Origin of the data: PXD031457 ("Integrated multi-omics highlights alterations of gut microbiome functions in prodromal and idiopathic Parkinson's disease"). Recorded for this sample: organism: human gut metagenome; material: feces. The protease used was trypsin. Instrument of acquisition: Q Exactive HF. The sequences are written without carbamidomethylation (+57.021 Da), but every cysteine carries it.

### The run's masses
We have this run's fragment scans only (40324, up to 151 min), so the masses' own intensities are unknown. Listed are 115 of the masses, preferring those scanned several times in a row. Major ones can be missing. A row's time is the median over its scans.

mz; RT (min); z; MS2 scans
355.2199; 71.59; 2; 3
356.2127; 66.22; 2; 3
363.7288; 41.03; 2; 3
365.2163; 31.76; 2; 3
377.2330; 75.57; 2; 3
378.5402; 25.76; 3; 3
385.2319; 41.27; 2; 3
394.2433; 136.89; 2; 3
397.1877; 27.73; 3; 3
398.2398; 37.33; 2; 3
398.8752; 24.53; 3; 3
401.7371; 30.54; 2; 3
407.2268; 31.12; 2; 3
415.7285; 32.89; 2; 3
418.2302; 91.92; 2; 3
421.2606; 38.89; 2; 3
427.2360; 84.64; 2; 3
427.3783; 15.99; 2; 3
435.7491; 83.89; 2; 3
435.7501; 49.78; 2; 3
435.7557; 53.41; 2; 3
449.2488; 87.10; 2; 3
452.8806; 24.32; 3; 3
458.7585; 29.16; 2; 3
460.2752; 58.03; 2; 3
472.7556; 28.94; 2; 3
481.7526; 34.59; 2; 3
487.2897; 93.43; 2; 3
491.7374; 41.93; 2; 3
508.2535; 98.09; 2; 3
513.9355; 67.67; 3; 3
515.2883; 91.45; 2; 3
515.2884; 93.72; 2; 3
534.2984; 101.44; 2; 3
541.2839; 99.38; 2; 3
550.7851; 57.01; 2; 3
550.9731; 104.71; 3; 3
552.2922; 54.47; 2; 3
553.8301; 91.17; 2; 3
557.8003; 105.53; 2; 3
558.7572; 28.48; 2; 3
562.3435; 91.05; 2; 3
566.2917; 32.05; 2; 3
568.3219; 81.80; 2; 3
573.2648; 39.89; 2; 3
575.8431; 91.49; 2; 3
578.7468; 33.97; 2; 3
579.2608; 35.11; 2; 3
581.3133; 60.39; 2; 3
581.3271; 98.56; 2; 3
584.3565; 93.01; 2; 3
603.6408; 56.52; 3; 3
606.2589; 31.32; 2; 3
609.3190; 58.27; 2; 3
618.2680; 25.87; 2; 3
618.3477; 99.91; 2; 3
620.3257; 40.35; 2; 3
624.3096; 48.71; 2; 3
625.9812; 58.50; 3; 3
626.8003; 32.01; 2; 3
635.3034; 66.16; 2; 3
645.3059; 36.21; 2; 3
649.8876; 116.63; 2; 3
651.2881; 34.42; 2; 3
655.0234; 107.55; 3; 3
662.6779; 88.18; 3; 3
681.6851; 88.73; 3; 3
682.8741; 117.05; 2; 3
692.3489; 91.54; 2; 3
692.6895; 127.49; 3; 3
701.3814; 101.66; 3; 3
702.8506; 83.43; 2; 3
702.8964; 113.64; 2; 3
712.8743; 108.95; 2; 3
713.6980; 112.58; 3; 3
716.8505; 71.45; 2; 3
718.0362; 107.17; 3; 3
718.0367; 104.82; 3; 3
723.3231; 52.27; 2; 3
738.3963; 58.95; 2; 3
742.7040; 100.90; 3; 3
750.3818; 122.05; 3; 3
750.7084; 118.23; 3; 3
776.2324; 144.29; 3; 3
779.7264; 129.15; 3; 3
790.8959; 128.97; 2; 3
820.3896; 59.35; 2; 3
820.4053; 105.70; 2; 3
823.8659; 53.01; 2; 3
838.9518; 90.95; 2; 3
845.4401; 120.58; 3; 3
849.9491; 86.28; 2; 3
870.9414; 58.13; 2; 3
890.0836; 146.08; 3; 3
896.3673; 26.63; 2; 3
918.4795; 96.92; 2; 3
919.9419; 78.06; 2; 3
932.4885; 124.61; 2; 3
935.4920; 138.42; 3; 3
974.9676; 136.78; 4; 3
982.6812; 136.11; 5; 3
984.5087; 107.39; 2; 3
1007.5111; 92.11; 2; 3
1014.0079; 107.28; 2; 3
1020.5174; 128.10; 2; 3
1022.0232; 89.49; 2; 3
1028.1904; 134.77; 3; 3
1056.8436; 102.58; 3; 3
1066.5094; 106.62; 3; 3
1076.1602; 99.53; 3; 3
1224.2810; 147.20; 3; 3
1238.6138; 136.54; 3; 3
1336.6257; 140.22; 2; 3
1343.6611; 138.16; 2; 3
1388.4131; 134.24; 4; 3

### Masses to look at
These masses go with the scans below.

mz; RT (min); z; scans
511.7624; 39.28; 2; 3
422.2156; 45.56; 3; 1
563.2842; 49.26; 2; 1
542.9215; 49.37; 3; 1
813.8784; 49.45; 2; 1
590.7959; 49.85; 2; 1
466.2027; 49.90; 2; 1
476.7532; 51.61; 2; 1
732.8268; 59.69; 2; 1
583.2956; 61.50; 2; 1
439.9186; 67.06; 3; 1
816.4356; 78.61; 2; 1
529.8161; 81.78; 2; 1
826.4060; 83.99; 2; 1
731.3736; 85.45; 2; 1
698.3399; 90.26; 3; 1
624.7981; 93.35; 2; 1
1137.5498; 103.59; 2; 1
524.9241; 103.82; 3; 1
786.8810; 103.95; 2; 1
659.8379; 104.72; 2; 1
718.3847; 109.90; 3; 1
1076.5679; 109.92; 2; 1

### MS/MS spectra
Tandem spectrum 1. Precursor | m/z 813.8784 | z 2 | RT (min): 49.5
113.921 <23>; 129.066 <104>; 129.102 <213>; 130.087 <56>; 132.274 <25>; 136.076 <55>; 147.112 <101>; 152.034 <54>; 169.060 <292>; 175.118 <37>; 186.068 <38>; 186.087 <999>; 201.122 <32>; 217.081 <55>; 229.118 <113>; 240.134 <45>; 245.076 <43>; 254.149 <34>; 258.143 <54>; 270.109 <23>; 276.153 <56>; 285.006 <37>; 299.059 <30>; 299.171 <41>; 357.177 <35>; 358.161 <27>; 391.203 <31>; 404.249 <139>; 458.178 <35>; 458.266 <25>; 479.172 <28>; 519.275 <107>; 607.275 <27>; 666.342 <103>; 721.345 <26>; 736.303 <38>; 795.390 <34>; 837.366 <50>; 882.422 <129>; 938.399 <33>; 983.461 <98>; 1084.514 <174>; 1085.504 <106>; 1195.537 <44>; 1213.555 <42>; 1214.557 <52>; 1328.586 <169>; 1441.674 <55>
Peaks accounted for: y1 = 147.112; y2 = 276.153; y3 = 404.249; y4 = 519.275; y5 = 666.342; y6 = 795.390; y7 = 882.422; y8 = 983.461; y9 = 1084.514; y10 = 1213.555; y10^2+ = 607.275; y11 = 1328.586; y12 = 1441.674; y12^2+ = 721.345; b2 = 186.087; b3 = 299.171; y1-H2O = 129.102; y1-NH3 = 130.087; y2-H2O = 258.143; y10-H2O = 1195.537; b2-NH3 = 169.060; internal ID-CO = 201.122; internal SE = 217.081; internal ID = 229.118; internal DE = 245.076; internal QID = 357.177; internal IDE = 358.161; internal FDK = 391.203; internal SEFD = 479.172; y9 isotope = 1085.504; y10 isotope = 1214.557
Rank 1: GQIDETTSEFDKEK, probability 0.99

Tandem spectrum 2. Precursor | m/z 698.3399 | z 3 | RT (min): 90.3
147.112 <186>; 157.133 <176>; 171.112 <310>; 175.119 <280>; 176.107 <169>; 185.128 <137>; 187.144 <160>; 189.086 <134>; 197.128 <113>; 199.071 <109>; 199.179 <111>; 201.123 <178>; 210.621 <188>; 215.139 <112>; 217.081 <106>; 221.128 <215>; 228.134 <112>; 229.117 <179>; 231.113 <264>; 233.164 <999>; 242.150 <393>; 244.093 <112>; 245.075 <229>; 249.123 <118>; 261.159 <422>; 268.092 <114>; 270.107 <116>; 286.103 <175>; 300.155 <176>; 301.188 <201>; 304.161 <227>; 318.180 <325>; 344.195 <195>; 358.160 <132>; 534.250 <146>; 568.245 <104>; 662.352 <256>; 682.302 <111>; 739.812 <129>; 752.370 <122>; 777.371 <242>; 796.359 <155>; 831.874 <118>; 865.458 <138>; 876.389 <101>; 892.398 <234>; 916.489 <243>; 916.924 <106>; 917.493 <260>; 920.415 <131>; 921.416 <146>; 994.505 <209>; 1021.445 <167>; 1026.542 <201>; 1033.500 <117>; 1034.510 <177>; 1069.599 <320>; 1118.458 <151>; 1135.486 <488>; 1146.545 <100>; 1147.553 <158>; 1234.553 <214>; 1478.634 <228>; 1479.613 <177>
Peaks accounted for: y1 = 175.119; y2 = 304.161; y4 = 534.250; y5 = 662.352; y6 = 777.371; y7 = 892.398; y8 = 1021.445; y9 = 1135.486; y9^2+ = 568.245; y10 = 1234.553; y11^2+ = 682.302; y12 = 1478.634; y12^2+ = 739.812; y13^2+ = 796.359; y14^2+ = 831.874; y16^2+ = 916.924; b2 = 261.159; b3 = 318.180; y9-NH3 = 1118.458; a2 = 233.164; internal LA-CO = 157.133; internal LG = 171.112; internal LA = 185.128; internal LD-CO = 201.123; internal DE-CO = 217.081; internal LD = 229.117; internal GLA = 242.150; internal NE = 244.093; internal DE = 245.075; internal ALD = 300.155; internal LDE = 358.160
Rank 1: FLGLALDEVNEDDKTEER, probability 0.99

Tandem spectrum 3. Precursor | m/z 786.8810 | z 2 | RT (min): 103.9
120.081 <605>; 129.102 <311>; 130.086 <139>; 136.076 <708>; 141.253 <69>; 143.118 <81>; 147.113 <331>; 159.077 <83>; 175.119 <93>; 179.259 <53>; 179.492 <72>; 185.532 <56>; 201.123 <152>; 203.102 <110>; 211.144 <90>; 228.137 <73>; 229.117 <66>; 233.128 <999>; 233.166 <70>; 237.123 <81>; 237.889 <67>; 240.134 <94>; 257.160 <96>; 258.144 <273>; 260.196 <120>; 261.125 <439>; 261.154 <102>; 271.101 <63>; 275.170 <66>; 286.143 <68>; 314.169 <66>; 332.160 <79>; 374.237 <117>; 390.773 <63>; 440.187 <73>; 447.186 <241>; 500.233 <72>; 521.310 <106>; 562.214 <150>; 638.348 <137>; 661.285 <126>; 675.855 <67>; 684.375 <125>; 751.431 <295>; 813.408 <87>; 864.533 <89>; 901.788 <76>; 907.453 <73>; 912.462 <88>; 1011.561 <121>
Peaks accounted for: y1 = 147.113; y2 = 275.170; y3 = 374.237; y4 = 521.310; y5 = 684.375; y6 = 813.408; y7 = 912.462; y8 = 1011.561; b2 = 261.125; b3 = 332.160; b4 = 447.186; b5 = 562.214; b6 = 661.285; y1-H2O = 129.102; y1-NH3 = 130.086; y2-H2O = 257.160; y2-NH3 = 258.144; a2 = 233.128; internal VE-CO = 201.123; internal VQ = 228.137; internal VE = 229.117; internal DVV = 314.169; internal EYF = 440.187; imm(F) = 120.081; imm(Y) = 136.076
Rank 1: PYADDVVEYFVQK, probability 0.99

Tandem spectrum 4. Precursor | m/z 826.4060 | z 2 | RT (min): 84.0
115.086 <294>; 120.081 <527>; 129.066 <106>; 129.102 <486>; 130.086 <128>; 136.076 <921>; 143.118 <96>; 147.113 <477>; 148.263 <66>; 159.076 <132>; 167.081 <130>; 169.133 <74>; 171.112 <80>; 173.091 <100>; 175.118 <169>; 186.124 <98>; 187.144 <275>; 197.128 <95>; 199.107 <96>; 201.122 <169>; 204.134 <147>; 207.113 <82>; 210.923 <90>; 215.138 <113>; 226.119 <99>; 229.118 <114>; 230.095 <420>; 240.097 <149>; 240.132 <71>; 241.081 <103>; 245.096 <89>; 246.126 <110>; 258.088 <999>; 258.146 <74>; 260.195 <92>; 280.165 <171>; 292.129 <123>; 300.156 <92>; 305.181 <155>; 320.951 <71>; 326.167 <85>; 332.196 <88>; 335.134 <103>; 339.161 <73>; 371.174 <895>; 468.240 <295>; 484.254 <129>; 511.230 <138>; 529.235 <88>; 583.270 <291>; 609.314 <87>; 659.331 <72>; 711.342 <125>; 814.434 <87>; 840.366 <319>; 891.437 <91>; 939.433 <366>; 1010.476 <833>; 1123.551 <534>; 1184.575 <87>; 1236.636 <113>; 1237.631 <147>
Peaks accounted for: y1 = 147.113; y2 = 204.134; y3 = 305.181; y4 = 468.240; y5 = 583.270; y6 = 711.342; y7 = 840.366; y8 = 939.433; y9 = 1010.476; y10 = 1123.551; y11 = 1236.636; b2 = 159.076; b5 = 529.235; b11 = 1184.575; y1-H2O = 129.102; y1-NH3 = 130.086; y2-H2O = 186.124; b5-H2O = 511.230; internal AVE = 300.156; internal PCL = 371.174; internal PCLI = 484.254; imm(Y) = 136.076; y11 isotope = 1237.631
Rank 1: GTPCLIAVEQDYTGK, probability 0.99

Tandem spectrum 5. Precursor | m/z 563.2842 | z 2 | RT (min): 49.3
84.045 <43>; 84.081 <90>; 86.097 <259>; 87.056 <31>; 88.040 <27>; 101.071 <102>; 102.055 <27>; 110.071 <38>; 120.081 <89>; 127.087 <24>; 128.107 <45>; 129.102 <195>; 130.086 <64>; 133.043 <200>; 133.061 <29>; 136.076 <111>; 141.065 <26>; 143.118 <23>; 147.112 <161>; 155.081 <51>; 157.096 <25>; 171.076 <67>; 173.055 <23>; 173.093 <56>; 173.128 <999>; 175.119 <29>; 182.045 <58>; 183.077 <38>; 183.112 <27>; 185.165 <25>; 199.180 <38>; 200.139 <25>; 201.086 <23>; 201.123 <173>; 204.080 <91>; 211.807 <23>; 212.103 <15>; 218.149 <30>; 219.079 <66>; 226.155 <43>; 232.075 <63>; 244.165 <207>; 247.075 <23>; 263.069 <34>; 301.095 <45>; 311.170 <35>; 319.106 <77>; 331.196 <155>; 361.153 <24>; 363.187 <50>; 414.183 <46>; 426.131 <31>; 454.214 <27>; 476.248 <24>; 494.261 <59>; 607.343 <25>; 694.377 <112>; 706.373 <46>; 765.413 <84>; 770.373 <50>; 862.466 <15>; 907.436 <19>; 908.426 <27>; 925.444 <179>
Peaks accounted for: y1 = 147.112; y2 = 244.165; y3 = 331.196; y4 = 494.261; y5 = 607.343; y6 = 694.377; y7 = 765.413; y8 = 925.444; b2 = 201.123; b3 = 361.153; y1-H2O = 129.102; y1-NH3 = 130.086; y2-H2O = 226.155; y4-H2O = 476.248; y8-H2O = 907.436; b2-H2O = 183.112; b4-H2O = 414.183; a2 = 173.128; internal CA-CO = 204.080; internal CA = 232.075; internal CAS-H2O = 301.095; internal CAS = 319.106; imm(K-NH3) = 84.081; imm(L/I) = 86.097; imm(C(cam)) = 133.043; imm(Y) = 136.076
Rank 1: TVCASLYSPK, probability 0.99

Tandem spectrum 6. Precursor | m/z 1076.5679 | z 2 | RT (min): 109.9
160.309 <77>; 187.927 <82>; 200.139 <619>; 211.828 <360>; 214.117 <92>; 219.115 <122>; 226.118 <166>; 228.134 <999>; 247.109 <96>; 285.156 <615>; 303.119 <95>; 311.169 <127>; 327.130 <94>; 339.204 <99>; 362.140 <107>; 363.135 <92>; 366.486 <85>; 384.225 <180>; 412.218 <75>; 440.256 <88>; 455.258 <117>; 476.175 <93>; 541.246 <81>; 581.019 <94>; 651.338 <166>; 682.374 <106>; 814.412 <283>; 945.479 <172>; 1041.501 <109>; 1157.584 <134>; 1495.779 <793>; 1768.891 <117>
Peaks accounted for: y5 = 651.338; y6 = 814.412; y9 = 1157.584; y12 = 1495.779; y15 = 1768.891; b2 = 228.134; b3 = 285.156; b4 = 384.225; b5 = 455.258; a2 = 200.139; internal PQ = 226.118; internal PQL = 339.204; internal TPQL = 440.256; internal PQLTEI = 682.374
Rank 1: NIGVATTPQLTEIYQNYVK, probability 0.90

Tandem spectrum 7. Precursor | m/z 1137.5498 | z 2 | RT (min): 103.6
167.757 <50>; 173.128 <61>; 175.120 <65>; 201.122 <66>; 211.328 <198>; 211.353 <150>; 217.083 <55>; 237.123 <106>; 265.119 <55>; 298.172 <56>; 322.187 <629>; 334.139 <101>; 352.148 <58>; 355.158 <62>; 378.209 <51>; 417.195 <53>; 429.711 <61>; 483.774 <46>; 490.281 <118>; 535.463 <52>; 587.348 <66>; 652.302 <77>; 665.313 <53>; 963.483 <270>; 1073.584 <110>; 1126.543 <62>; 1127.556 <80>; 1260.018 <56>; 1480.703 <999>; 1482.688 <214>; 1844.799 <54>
Peaks accounted for: y1 = 175.120; y2 = 322.187; y6 = 652.302; y9 = 963.483; y10 = 1126.543; y13 = 1480.703; b2 = 265.119; b3 = 352.148; b3-H2O = 334.139; a2 = 237.123; internal SL-CO = 173.128; internal SL = 201.122; internal DT = 217.083; internal PQE = 355.158; internal SLDT = 417.195; y10 isotope = 1127.556
Rank 1: TYSLDTLPQEYPTLGTGDFR, probability 0.90

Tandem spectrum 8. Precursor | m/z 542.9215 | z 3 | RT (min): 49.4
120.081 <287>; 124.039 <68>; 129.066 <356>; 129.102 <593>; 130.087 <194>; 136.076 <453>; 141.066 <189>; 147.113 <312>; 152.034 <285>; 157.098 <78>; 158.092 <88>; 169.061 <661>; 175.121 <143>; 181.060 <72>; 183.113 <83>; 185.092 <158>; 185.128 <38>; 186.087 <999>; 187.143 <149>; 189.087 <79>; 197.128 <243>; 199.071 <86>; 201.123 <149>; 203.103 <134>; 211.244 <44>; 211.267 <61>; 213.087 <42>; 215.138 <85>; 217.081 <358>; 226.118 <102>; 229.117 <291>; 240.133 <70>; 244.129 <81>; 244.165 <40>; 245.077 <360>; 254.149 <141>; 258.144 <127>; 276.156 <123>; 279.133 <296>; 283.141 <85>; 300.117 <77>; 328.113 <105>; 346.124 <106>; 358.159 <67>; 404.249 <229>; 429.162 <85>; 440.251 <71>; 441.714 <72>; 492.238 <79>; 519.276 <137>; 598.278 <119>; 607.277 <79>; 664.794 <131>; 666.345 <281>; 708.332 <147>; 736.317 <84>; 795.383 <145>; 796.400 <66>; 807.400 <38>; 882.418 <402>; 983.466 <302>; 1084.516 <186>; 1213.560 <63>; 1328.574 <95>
The same neutral mass as scan 1, in a different charge state and at about the same time. Recurring here: that scan's y5, y6, y7, y8, y9, y10, y10^2+ and y11.
Peaks accounted for: y1 = 147.113; y2 = 276.156; y3 = 404.249; y4 = 519.276; y5 = 666.345; y6 = 795.383; y7 = 882.418; y7^2+ = 441.714; y8 = 983.466; y8^2+ = 492.238; y9 = 1084.516; y10 = 1213.560; y10^2+ = 607.277; y11 = 1328.574; y11^2+ = 664.794; b2 = 186.087; y1-H2O = 129.102; y1-NH3 = 130.087; y2-H2O = 258.144; y10-H2O^2+ = 598.278; b2-NH3 = 169.061; a2 = 158.092; internal TT-H2O = 185.092; internal TS = 189.087; internal SE-H2O = 199.071; internal ID-CO = 201.123; internal TT = 203.103; internal SE = 217.081; internal ID = 229.117; internal DK = 244.129; internal DE = 245.077; internal DET-H2O = 328.113; internal DET = 346.124; internal IDE = 358.159; imm(F) = 120.081; y6 isotope = 796.400
Rank 1: GQIDETTSEFDKEK, probability 0.99

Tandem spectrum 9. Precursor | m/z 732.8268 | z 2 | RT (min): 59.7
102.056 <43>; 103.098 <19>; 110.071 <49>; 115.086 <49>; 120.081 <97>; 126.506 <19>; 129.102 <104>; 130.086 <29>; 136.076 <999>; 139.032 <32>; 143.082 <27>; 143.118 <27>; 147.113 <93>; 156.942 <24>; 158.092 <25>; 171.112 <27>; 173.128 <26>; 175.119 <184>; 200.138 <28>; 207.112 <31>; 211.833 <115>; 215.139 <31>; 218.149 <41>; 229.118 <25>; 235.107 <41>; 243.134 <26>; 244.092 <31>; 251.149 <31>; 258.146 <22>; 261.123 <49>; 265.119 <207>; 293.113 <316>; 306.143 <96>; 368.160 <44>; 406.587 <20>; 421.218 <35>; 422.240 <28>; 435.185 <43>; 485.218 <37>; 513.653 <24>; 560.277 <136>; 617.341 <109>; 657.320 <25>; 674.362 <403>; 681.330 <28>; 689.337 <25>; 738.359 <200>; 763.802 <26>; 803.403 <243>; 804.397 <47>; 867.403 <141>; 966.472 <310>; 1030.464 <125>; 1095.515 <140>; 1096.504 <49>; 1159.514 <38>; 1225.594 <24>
Peaks accounted for: y1 = 175.119; y3 = 485.218; y5 = 681.330; y6 = 738.359; y7 = 867.403; y8 = 1030.464; y9 = 1159.514; b2 = 143.082; b3 = 306.143; b4 = 435.185; y1-NH3 = 158.092; y3-CH4SO = 421.218; y5-CH4SO = 617.341; y6-CH4SO = 674.362; y7-CH4SO = 803.403; y8-CH4SO = 966.472; y9-CH4SO = 1095.515; a2 = 115.086; imm(E) = 102.056; imm(Y) = 136.076; y7-CH4SO isotope = 804.397; y9-CH4SO isotope = 1096.504
Rank 1: AAYEYEGPVYM[+15.9949]R, probability 0.99

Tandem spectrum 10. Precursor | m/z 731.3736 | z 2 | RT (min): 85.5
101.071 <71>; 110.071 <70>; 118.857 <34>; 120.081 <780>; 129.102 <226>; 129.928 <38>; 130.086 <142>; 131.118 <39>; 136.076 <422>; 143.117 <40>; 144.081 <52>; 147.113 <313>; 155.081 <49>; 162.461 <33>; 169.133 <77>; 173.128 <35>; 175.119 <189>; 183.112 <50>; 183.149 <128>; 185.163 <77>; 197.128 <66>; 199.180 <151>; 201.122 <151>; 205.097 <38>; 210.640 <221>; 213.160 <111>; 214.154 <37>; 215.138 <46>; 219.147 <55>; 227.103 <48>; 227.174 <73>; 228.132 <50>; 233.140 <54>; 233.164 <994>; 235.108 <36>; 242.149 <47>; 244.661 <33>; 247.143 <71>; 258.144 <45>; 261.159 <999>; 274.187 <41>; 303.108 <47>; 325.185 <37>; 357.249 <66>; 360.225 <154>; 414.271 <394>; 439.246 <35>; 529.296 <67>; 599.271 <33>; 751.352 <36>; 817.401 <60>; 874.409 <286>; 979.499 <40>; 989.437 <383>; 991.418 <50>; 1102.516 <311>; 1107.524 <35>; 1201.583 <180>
Peaks accounted for: y1 = 147.113; y3 = 357.249; y4 = 414.271; y5 = 529.296; y8 = 874.409; y9 = 989.437; y10 = 1102.516; y11 = 1201.583; b2 = 261.159; b3 = 360.225; y1-H2O = 129.102; y1-NH3 = 130.086; a2 = 233.164; internal GP = 155.081; internal VL-CO = 185.163; internal VL = 213.160; internal FV-CO = 219.147; internal FV = 247.143; imm(Q) = 101.071; imm(F) = 120.081
Rank 1: LFVLDGCQDGPIK, probability 0.99

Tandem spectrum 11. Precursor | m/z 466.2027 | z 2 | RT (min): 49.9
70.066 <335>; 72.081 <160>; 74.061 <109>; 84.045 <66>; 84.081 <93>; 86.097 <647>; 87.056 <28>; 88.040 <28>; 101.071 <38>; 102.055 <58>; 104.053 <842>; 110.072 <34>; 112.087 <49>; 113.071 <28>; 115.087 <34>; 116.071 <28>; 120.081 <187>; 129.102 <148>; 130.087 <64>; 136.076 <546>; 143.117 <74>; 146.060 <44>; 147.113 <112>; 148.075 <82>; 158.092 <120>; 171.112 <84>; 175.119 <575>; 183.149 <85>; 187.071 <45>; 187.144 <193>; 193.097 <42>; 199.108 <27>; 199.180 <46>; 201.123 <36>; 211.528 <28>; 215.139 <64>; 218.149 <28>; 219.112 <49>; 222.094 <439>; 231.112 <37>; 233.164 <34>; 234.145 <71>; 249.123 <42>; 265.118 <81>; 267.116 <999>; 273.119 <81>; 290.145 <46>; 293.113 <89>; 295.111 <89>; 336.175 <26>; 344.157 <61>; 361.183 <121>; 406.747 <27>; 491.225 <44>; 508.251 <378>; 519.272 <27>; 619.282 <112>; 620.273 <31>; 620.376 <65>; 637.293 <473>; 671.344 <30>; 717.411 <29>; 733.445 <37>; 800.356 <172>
Peaks accounted for: y1 = 175.119; y2 = 290.145; y3 = 361.183; y4 = 508.251; y5 = 637.293; y6 = 800.356; b2 = 295.111; y1-NH3 = 158.092; y2-NH3 = 273.119; y3-NH3 = 344.157; y4-NH3 = 491.225; y5-H2O = 619.282; y5-NH3 = 620.273; a2 = 267.116; internal AD = 187.071; internal FA = 219.112; internal YE-CO = 265.118; internal YE = 293.113; imm(E-H2O) = 84.045; imm(D) = 88.040; imm(E) = 102.055; imm(M) = 104.053; imm(R-NH3) = 112.087; imm(F) = 120.081; imm(Y) = 136.076
Rank 1: MYEFADR, probability 0.99

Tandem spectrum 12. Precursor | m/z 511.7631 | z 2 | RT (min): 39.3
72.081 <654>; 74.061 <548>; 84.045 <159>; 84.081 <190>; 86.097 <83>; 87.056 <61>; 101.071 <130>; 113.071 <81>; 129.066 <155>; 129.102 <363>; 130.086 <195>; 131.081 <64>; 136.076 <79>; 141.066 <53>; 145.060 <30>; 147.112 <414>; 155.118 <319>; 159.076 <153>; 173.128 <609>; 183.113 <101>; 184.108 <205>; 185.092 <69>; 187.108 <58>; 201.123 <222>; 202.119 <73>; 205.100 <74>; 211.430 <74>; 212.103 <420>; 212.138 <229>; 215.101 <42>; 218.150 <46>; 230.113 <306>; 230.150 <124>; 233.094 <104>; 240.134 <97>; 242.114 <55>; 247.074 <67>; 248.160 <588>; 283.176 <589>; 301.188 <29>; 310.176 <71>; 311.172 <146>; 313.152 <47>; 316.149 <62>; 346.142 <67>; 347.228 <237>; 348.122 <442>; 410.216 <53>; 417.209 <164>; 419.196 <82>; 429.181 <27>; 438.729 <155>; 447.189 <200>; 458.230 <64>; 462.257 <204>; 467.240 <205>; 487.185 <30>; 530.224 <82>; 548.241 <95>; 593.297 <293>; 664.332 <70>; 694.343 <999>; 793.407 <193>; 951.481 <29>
Peaks accounted for: y1 = 147.112; y2 = 248.160; y3 = 347.228; y4 = 462.257; y5 = 593.297; y6 = 694.343; y7 = 793.407; y9 = 951.481; b2 = 129.066; b3 = 230.113; y1-H2O = 129.102; y1-NH3 = 130.086; y2-H2O = 230.150; y8-H2O^2+ = 438.729; y9-H2O^2+ = 467.240; b3-H2O = 212.103; b4-H2O = 311.172; a2 = 101.071; a3 = 202.119; internal GT-CO = 131.081; internal GT-H2O = 141.066; internal GT = 159.076; internal TV-CO = 173.128; internal TV-H2O = 183.113; internal DV-CO = 187.108; internal TV = 201.123; internal TM-CO = 205.100; internal DV = 215.101; internal TM = 233.094; internal MD = 247.074; internal DVT = 316.149; internal MDV = 346.142; internal TMD = 348.122; internal VTMD = 447.189; imm(V) = 72.081; imm(T) = 74.061; imm(K-NH3) = 84.081
Rank 1: AGTVTMDVTK, probability 0.99

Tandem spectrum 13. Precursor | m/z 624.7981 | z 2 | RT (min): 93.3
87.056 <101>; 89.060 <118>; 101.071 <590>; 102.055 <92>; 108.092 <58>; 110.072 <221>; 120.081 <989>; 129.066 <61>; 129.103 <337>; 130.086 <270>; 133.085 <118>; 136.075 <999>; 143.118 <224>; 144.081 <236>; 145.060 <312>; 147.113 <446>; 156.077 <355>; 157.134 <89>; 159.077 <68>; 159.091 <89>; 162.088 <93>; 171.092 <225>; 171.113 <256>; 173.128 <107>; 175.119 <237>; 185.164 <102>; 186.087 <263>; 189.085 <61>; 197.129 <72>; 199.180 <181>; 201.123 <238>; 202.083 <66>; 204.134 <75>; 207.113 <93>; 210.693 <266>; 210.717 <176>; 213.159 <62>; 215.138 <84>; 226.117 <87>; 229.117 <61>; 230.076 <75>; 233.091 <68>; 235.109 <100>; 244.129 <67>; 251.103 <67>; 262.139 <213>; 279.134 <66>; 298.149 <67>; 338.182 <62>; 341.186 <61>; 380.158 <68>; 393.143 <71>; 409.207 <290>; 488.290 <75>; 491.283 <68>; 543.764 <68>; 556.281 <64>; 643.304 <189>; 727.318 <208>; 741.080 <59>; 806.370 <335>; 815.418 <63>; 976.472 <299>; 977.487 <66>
Peaks accounted for: y1 = 147.113; y2 = 262.139; y3 = 409.207; y4 = 556.281; y5 = 643.304; y6 = 806.370; y8 = 976.472; b2 = 145.060; y1-H2O = 129.103; y1-NH3 = 130.086; y2-H2O = 244.129; y9-H2O^2+ = 543.764; internal GL-CO = 143.118; internal GL = 171.113; internal GQ = 186.087; internal SF-CO = 207.113; internal YS-H2O = 233.091; internal SF = 235.109; internal YS = 251.103; imm(Q) = 101.071; imm(F) = 120.081; imm(Y) = 136.075; y8 isotope = 977.487
Rank 1: SGQGLYSFFDK, probability 0.99

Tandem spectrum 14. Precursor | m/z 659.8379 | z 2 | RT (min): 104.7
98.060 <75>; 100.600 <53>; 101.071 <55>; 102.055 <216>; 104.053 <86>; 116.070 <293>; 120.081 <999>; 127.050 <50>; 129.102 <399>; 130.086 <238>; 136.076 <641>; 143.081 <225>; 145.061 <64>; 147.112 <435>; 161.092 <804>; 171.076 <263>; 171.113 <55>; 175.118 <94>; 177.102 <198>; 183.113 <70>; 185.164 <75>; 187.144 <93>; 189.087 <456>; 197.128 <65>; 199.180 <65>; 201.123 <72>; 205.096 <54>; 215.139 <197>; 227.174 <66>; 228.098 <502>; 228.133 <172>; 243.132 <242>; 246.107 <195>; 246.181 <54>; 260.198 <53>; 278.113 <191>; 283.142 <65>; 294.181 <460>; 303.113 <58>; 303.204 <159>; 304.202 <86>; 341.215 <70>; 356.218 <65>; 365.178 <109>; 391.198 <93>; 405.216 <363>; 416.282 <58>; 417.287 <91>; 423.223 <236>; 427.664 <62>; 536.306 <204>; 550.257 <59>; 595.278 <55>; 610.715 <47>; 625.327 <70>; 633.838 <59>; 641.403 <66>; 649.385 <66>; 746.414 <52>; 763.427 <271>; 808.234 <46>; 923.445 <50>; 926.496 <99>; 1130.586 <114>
Peaks accounted for: y1 = 147.112; y2 = 294.181; y3 = 423.223; y4 = 536.306; y5 = 649.385; y6 = 763.427; y7 = 926.496; y9 = 1130.586; b2 = 189.087; b3 = 246.107; y1-H2O = 129.102; y1-NH3 = 130.086; y3-H2O = 405.216; b2-H2O = 171.076; b3-H2O = 228.098; a2 = 161.092; internal SG-H2O = 127.050; internal SG = 145.061; internal GF-CO = 177.102; internal LI-CO = 199.180; internal GF = 205.096; internal IE-CO = 215.139; internal LI = 227.174; internal NL = 228.133; internal IE = 243.132; internal YN = 278.113; internal NLI = 341.215; internal LIE = 356.218; internal YNL = 391.198; imm(E) = 102.055; imm(F) = 120.081; imm(Y) = 136.076
Rank 1: TSGFYNLIEFK, probability 0.99

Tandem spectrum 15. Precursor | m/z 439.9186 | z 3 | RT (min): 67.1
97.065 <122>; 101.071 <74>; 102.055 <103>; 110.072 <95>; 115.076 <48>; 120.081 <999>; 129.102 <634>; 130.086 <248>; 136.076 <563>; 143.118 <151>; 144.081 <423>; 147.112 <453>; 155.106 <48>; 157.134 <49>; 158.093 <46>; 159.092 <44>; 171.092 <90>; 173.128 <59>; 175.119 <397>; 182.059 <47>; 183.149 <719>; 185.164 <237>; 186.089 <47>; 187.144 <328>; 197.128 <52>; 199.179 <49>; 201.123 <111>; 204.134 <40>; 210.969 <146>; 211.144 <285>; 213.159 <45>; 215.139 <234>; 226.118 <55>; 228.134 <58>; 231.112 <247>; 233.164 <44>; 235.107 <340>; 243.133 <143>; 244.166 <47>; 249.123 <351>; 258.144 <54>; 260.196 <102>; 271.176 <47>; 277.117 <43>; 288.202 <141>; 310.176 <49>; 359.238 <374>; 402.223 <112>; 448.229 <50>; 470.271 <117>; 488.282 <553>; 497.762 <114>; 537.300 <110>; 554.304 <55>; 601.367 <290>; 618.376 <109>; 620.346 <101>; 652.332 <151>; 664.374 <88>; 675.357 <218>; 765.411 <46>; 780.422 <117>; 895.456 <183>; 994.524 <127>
Peaks accounted for: y1 = 147.112; y2 = 260.196; y4 = 537.300; y5 = 652.332; y6 = 780.422; y7 = 895.456; y7^2+ = 448.229; y8 = 994.524; y8^2+ = 497.762; y9^2+ = 554.304; y10^3+ = 402.223; b2 = 211.144; y1-H2O = 129.102; y1-NH3 = 130.086; a2 = 183.149; imm(Y) = 136.076
Rank 1: LPIVDKDYNLK, probability 0.99

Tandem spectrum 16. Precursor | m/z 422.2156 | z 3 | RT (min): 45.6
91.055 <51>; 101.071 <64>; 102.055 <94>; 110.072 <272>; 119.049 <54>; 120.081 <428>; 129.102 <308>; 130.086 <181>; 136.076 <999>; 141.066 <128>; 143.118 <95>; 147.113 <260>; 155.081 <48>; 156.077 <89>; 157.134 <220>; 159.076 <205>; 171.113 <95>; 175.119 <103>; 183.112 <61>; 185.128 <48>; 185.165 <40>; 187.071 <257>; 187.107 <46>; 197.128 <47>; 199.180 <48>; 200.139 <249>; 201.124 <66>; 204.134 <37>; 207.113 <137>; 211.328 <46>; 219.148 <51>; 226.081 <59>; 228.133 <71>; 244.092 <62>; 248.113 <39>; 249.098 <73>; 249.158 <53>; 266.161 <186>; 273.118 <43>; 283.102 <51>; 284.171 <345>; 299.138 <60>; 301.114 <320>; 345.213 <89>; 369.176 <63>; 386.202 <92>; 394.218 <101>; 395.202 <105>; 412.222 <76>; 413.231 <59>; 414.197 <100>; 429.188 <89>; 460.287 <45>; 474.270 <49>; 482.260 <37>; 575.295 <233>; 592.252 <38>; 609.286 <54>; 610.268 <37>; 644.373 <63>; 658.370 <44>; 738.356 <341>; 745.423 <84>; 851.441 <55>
Peaks accounted for: y1 = 147.113; y2 = 284.171; y4 = 575.295; y5 = 738.356; y6 = 851.441; b2 = 171.113; b4 = 414.197; y1-H2O = 129.102; y1-NH3 = 130.086; y2-H2O = 266.161; y3-H2O = 394.218; y3-NH3 = 395.202; a2 = 143.118; a4 = 386.202; internal GEN-H2O = 283.102; internal GEN = 301.114; internal YQH = 429.188; internal YYQH = 592.252; imm(Q) = 101.071; imm(E) = 102.055; imm(H) = 110.072; imm(Y) = 136.076
Rank 1: IGENIYYQHK, probability 0.99

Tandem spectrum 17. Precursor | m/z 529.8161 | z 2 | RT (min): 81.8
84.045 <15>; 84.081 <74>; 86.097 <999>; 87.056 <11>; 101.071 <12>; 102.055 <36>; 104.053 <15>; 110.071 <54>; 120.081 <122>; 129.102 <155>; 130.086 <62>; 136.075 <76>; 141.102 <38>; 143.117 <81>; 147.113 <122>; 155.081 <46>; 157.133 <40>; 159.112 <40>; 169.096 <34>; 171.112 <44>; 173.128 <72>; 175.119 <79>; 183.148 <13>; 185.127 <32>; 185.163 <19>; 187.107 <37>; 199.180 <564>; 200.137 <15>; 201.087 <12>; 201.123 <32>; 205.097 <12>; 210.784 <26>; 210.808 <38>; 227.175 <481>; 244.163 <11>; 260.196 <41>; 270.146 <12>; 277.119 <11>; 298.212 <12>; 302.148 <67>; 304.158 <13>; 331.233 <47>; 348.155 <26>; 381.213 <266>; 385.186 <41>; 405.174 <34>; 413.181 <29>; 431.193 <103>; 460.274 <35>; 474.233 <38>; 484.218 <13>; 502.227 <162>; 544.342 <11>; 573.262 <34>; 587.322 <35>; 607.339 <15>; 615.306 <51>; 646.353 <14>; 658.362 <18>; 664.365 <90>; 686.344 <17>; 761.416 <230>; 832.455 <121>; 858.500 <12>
Peaks accounted for: y1 = 147.113; y2 = 260.196; y3 = 331.233; y4 = 460.274; y5 = 607.339; y6 = 664.365; y7 = 761.416; y7^2+ = 381.213; y8 = 832.455; b2 = 227.175; b3 = 298.212; y1-H2O = 129.102; y1-NH3 = 130.086; y6-H2O = 646.353; a2 = 199.180; internal AP-CO = 141.102; internal PG = 155.081; internal LA-CO = 157.133; internal AP = 169.096; internal LA = 185.127; internal EA = 201.087; internal GF = 205.097; internal FE = 277.119; internal PGF = 302.148; internal FEA = 348.155; internal GFEA = 405.174; internal PGFE = 431.193; internal PGFEA = 502.227; internal PGFEAI = 615.306; imm(E-H2O) = 84.045; imm(K-NH3) = 84.081; imm(L/I) = 86.097; imm(E) = 102.055; imm(F) = 120.081
Rank 1: LLAPGFEAIK, probability 0.99

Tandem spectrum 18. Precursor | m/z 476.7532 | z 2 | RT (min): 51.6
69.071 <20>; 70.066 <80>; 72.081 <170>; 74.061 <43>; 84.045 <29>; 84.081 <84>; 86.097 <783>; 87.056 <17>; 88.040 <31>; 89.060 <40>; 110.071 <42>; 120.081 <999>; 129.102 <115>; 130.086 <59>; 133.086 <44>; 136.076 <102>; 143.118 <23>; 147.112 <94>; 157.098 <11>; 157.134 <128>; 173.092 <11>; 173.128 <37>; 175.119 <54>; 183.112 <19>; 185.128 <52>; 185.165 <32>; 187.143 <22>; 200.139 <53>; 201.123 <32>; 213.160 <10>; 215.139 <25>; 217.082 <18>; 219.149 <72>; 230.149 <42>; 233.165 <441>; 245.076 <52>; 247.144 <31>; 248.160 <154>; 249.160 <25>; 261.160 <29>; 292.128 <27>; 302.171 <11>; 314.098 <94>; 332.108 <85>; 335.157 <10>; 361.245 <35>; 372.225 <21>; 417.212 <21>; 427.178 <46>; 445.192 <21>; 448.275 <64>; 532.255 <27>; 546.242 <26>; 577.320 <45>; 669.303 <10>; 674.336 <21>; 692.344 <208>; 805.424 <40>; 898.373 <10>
Peaks accounted for: y1 = 147.112; y2 = 248.160; y3 = 361.245; y4 = 448.275; y5 = 577.320; y6 = 692.344; y7 = 805.424; b2 = 261.160; y1-H2O = 129.102; y1-NH3 = 130.086; y2-H2O = 230.149; y6-H2O = 674.336; a2 = 233.165; internal SL-CO = 173.128; internal SL-H2O = 183.112; internal LT-CO = 187.143; internal SL = 201.123; internal LT = 215.139; internal ES = 217.082; internal DE = 245.076; internal SLT = 302.171; internal DES-H2O = 314.098; internal DES = 332.108; internal IDES = 445.192; imm(T) = 74.061; imm(E-H2O) = 84.045; imm(K-NH3) = 84.081; imm(L/I) = 86.097; imm(D) = 88.040; imm(F) = 120.081; y2 isotope = 249.160
Rank 1: FIDESLTK, probability 0.99

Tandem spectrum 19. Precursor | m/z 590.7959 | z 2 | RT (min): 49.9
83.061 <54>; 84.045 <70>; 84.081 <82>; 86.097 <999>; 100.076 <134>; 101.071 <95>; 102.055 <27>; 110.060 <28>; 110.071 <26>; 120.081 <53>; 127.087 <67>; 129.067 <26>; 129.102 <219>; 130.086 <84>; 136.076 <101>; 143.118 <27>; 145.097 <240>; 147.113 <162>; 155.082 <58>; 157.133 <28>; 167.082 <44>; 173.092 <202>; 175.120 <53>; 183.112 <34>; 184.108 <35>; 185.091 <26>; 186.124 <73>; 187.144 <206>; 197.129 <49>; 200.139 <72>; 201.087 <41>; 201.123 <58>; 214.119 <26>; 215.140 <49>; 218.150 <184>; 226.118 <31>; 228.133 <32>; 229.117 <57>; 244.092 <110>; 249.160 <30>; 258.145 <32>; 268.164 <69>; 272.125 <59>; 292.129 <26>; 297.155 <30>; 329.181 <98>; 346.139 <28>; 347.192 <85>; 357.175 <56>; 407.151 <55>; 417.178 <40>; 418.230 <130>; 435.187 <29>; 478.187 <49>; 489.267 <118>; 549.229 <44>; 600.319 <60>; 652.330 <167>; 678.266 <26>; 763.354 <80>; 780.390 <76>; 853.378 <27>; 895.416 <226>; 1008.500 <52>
Peaks accounted for: y1 = 147.113; y2 = 218.150; y3 = 347.192; y4 = 418.230; y5 = 489.267; y6 = 652.330; y7 = 780.390; y8 = 895.416; y9 = 1008.500; b2 = 173.092; y1-H2O = 129.102; y1-NH3 = 130.086; y2-H2O = 200.139; y2-NH3 = 201.123; y3-H2O = 329.181; b2-H2O = 155.082; b3-H2O = 268.164; a2 = 145.097; internal TI-CO = 187.144; internal TI-H2O = 197.129; internal AE = 201.087; internal TI = 215.140; internal ID = 229.117; internal DQ = 244.092; internal AAE = 272.125; internal QY = 292.129; internal IDQ = 357.175; internal DQY = 407.151; internal YAAE = 435.187; internal DQYA = 478.187; imm(E-H2O) = 84.045; imm(K-NH3) = 84.081; imm(L/I) = 86.097; imm(Q) = 101.071; imm(E) = 102.055; imm(Y) = 136.076
Rank 1: ATIDQYAAEAK, probability 0.99

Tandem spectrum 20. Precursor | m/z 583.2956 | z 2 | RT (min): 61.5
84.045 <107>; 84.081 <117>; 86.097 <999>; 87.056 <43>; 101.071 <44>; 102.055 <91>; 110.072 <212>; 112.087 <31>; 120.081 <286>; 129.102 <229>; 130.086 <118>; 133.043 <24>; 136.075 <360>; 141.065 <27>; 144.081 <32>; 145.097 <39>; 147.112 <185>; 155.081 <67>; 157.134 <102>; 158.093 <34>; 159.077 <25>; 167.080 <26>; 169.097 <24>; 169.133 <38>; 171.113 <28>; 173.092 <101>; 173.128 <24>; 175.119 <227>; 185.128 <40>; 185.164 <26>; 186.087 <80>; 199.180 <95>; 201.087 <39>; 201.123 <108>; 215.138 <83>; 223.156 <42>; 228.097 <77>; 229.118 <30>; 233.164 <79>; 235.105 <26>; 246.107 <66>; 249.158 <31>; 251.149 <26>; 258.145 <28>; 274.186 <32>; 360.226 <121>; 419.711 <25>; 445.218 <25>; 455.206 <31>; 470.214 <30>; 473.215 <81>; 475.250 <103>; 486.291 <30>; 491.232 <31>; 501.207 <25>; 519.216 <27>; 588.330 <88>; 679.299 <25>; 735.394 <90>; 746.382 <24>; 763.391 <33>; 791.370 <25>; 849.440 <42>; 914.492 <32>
Peaks accounted for: y1 = 147.112; y4 = 360.226; y5 = 475.250; y6 = 588.330; y7 = 735.394; y8 = 849.440; b3 = 246.107; y1-H2O = 129.102; y1-NH3 = 130.086; b3-H2O = 228.097; internal GT-H2O = 141.065; internal TA-CO = 145.097; internal TA-H2O = 155.081; internal AN-CO = 158.093; internal GT = 159.077; internal TA = 173.092; internal AN = 186.087; internal LD-CO = 201.123; internal LD = 229.118; imm(K-NH3) = 84.081; imm(L/I) = 86.097; imm(N) = 87.056; imm(F) = 120.081
Rank 1: SGTANFLDGGVK, probability 0.99

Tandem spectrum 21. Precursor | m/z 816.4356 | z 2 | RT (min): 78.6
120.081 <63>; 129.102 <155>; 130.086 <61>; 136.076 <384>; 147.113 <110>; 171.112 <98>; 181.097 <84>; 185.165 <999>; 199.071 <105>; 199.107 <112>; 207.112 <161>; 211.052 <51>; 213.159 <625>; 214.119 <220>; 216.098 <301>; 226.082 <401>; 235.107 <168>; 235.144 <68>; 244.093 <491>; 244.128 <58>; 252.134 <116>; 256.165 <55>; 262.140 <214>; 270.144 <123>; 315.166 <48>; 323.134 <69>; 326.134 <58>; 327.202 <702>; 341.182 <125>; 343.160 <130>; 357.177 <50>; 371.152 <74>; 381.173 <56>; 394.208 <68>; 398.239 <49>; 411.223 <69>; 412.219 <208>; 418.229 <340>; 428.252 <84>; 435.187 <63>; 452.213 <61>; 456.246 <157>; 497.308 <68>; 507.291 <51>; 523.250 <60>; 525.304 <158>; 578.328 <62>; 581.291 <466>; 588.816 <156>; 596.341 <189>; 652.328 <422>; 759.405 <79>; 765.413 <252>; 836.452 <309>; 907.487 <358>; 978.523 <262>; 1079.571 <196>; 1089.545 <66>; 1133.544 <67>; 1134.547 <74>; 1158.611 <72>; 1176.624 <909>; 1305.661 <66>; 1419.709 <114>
Peaks accounted for: y1 = 147.113; y2 = 262.140; y4 = 418.229; y5 = 581.291; y6 = 652.328; y7 = 765.413; y8 = 836.452; y9 = 907.487; y10 = 978.523; y11 = 1079.571; y12 = 1176.624; y12^2+ = 588.816; y13 = 1305.661; y14 = 1419.709; b2 = 213.159; b3 = 327.202; b4 = 456.246; y1-H2O = 129.102; y1-NH3 = 130.086; y2-H2O = 244.128; y12-H2O = 1158.611; a2 = 185.165; a4 = 428.252; internal PT-CO = 171.112; internal PT-H2O = 181.097; internal PT = 199.107; internal AY-CO = 207.112; internal VN = 214.119; internal NE-CO = 216.098; internal NE-H2O = 226.082; internal AY = 235.107; internal NE = 244.093; internal PTA-H2O = 252.134; internal AAL = 256.165; internal PTA = 270.144; internal TAAA = 315.166; internal PTAA = 341.182; internal VNE = 343.160; internal PTAAA = 412.219; internal YGVD = 435.187; internal PTAAAL = 525.304; imm(Y) = 136.076
Rank 1: IVNEPTAAALAYGVDK, probability 0.99

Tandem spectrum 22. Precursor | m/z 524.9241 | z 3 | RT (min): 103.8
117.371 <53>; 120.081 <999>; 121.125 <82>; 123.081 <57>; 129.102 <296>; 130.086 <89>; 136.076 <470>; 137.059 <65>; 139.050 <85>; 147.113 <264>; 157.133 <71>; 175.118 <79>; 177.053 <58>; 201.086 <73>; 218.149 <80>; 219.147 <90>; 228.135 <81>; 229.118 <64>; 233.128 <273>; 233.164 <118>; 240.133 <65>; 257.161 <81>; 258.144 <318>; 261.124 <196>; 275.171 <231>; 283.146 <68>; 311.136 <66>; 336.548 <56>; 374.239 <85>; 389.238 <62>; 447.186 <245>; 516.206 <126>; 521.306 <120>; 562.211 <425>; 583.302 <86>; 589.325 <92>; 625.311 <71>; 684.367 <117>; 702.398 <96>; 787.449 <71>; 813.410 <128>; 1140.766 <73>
The same neutral mass as scan 3, in a different charge state and at about the same time. The peaks in common include scan 3's b4, b5, y1, y2, y3, y4, y5 and y6.
Peaks accounted for: y1 = 147.113; y2 = 275.171; y3 = 374.239; y4 = 521.306; y5 = 684.367; y6 = 813.410; b2 = 261.124; b4 = 447.186; b5 = 562.211; y1-H2O = 129.102; y1-NH3 = 130.086; y2-H2O = 257.161; y2-NH3 = 258.144; a2 = 233.128; internal VQ = 228.135; internal VE = 229.118; internal YF-CO = 283.146; internal YF = 311.136; imm(F) = 120.081; imm(Y) = 136.076
Rank 1: PYADDVVEYFVQK, probability 0.99

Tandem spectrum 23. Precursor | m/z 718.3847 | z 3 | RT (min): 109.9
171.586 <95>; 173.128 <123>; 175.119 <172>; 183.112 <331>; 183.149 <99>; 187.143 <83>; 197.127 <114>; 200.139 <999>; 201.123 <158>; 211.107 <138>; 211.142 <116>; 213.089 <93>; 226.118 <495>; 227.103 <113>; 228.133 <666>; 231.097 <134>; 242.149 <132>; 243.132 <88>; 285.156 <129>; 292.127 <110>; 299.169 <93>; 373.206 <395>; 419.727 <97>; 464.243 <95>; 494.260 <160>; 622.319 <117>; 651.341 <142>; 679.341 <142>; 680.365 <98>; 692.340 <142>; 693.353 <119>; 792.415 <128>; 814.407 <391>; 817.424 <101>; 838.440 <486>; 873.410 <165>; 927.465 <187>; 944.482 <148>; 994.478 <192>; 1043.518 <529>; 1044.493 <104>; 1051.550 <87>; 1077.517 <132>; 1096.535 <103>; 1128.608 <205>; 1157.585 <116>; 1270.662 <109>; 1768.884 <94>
Peaks accounted for: y5 = 651.341; y6 = 814.407; y7 = 927.465; y7^2+ = 464.243; y9 = 1157.585; y10 = 1270.662; y15 = 1768.884; b2 = 228.133; b3 = 285.156; b2-NH3 = 211.107; a2 = 200.139; internal VATT = 373.206
Rank 1: NIGVATTPQLTEIYQNYVK with an M+1 precursor, probability 0.90

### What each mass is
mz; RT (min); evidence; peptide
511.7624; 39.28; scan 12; AGTVTMDVTK
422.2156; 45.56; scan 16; IGENIYYQHK
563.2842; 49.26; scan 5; TVCASLYSPK
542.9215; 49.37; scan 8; GQIDETTSEFDKEK
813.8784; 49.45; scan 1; GQIDETTSEFDKEK
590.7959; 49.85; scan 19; ATIDQYAAEAK
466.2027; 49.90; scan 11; MYEFADR
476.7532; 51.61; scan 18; FIDESLTK
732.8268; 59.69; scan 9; AAYEYEGPVYM[+15.9949]R
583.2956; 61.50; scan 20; SGTANFLDGGVK
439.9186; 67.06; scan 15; LPIVDKDYNLK
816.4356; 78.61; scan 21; IVNEPTAAALAYGVDK
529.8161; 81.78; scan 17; LLAPGFEAIK
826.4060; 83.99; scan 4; GTPCLIAVEQDYTGK
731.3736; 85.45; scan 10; LFVLDGCQDGPIK
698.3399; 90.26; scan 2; FLGLALDEVNEDDKTEER
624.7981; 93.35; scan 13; SGQGLYSFFDK
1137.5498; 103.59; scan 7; TYSLDTLPQEYPTLGTGDFR
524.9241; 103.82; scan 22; PYADDVVEYFVQK
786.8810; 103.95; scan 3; PYADDVVEYFVQK
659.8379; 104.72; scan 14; TSGFYNLIEFK
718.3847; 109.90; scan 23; NIGVATTPQLTEIYQNYVK with an M+1 precursor
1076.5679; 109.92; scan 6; NIGVATTPQLTEIYQNYVK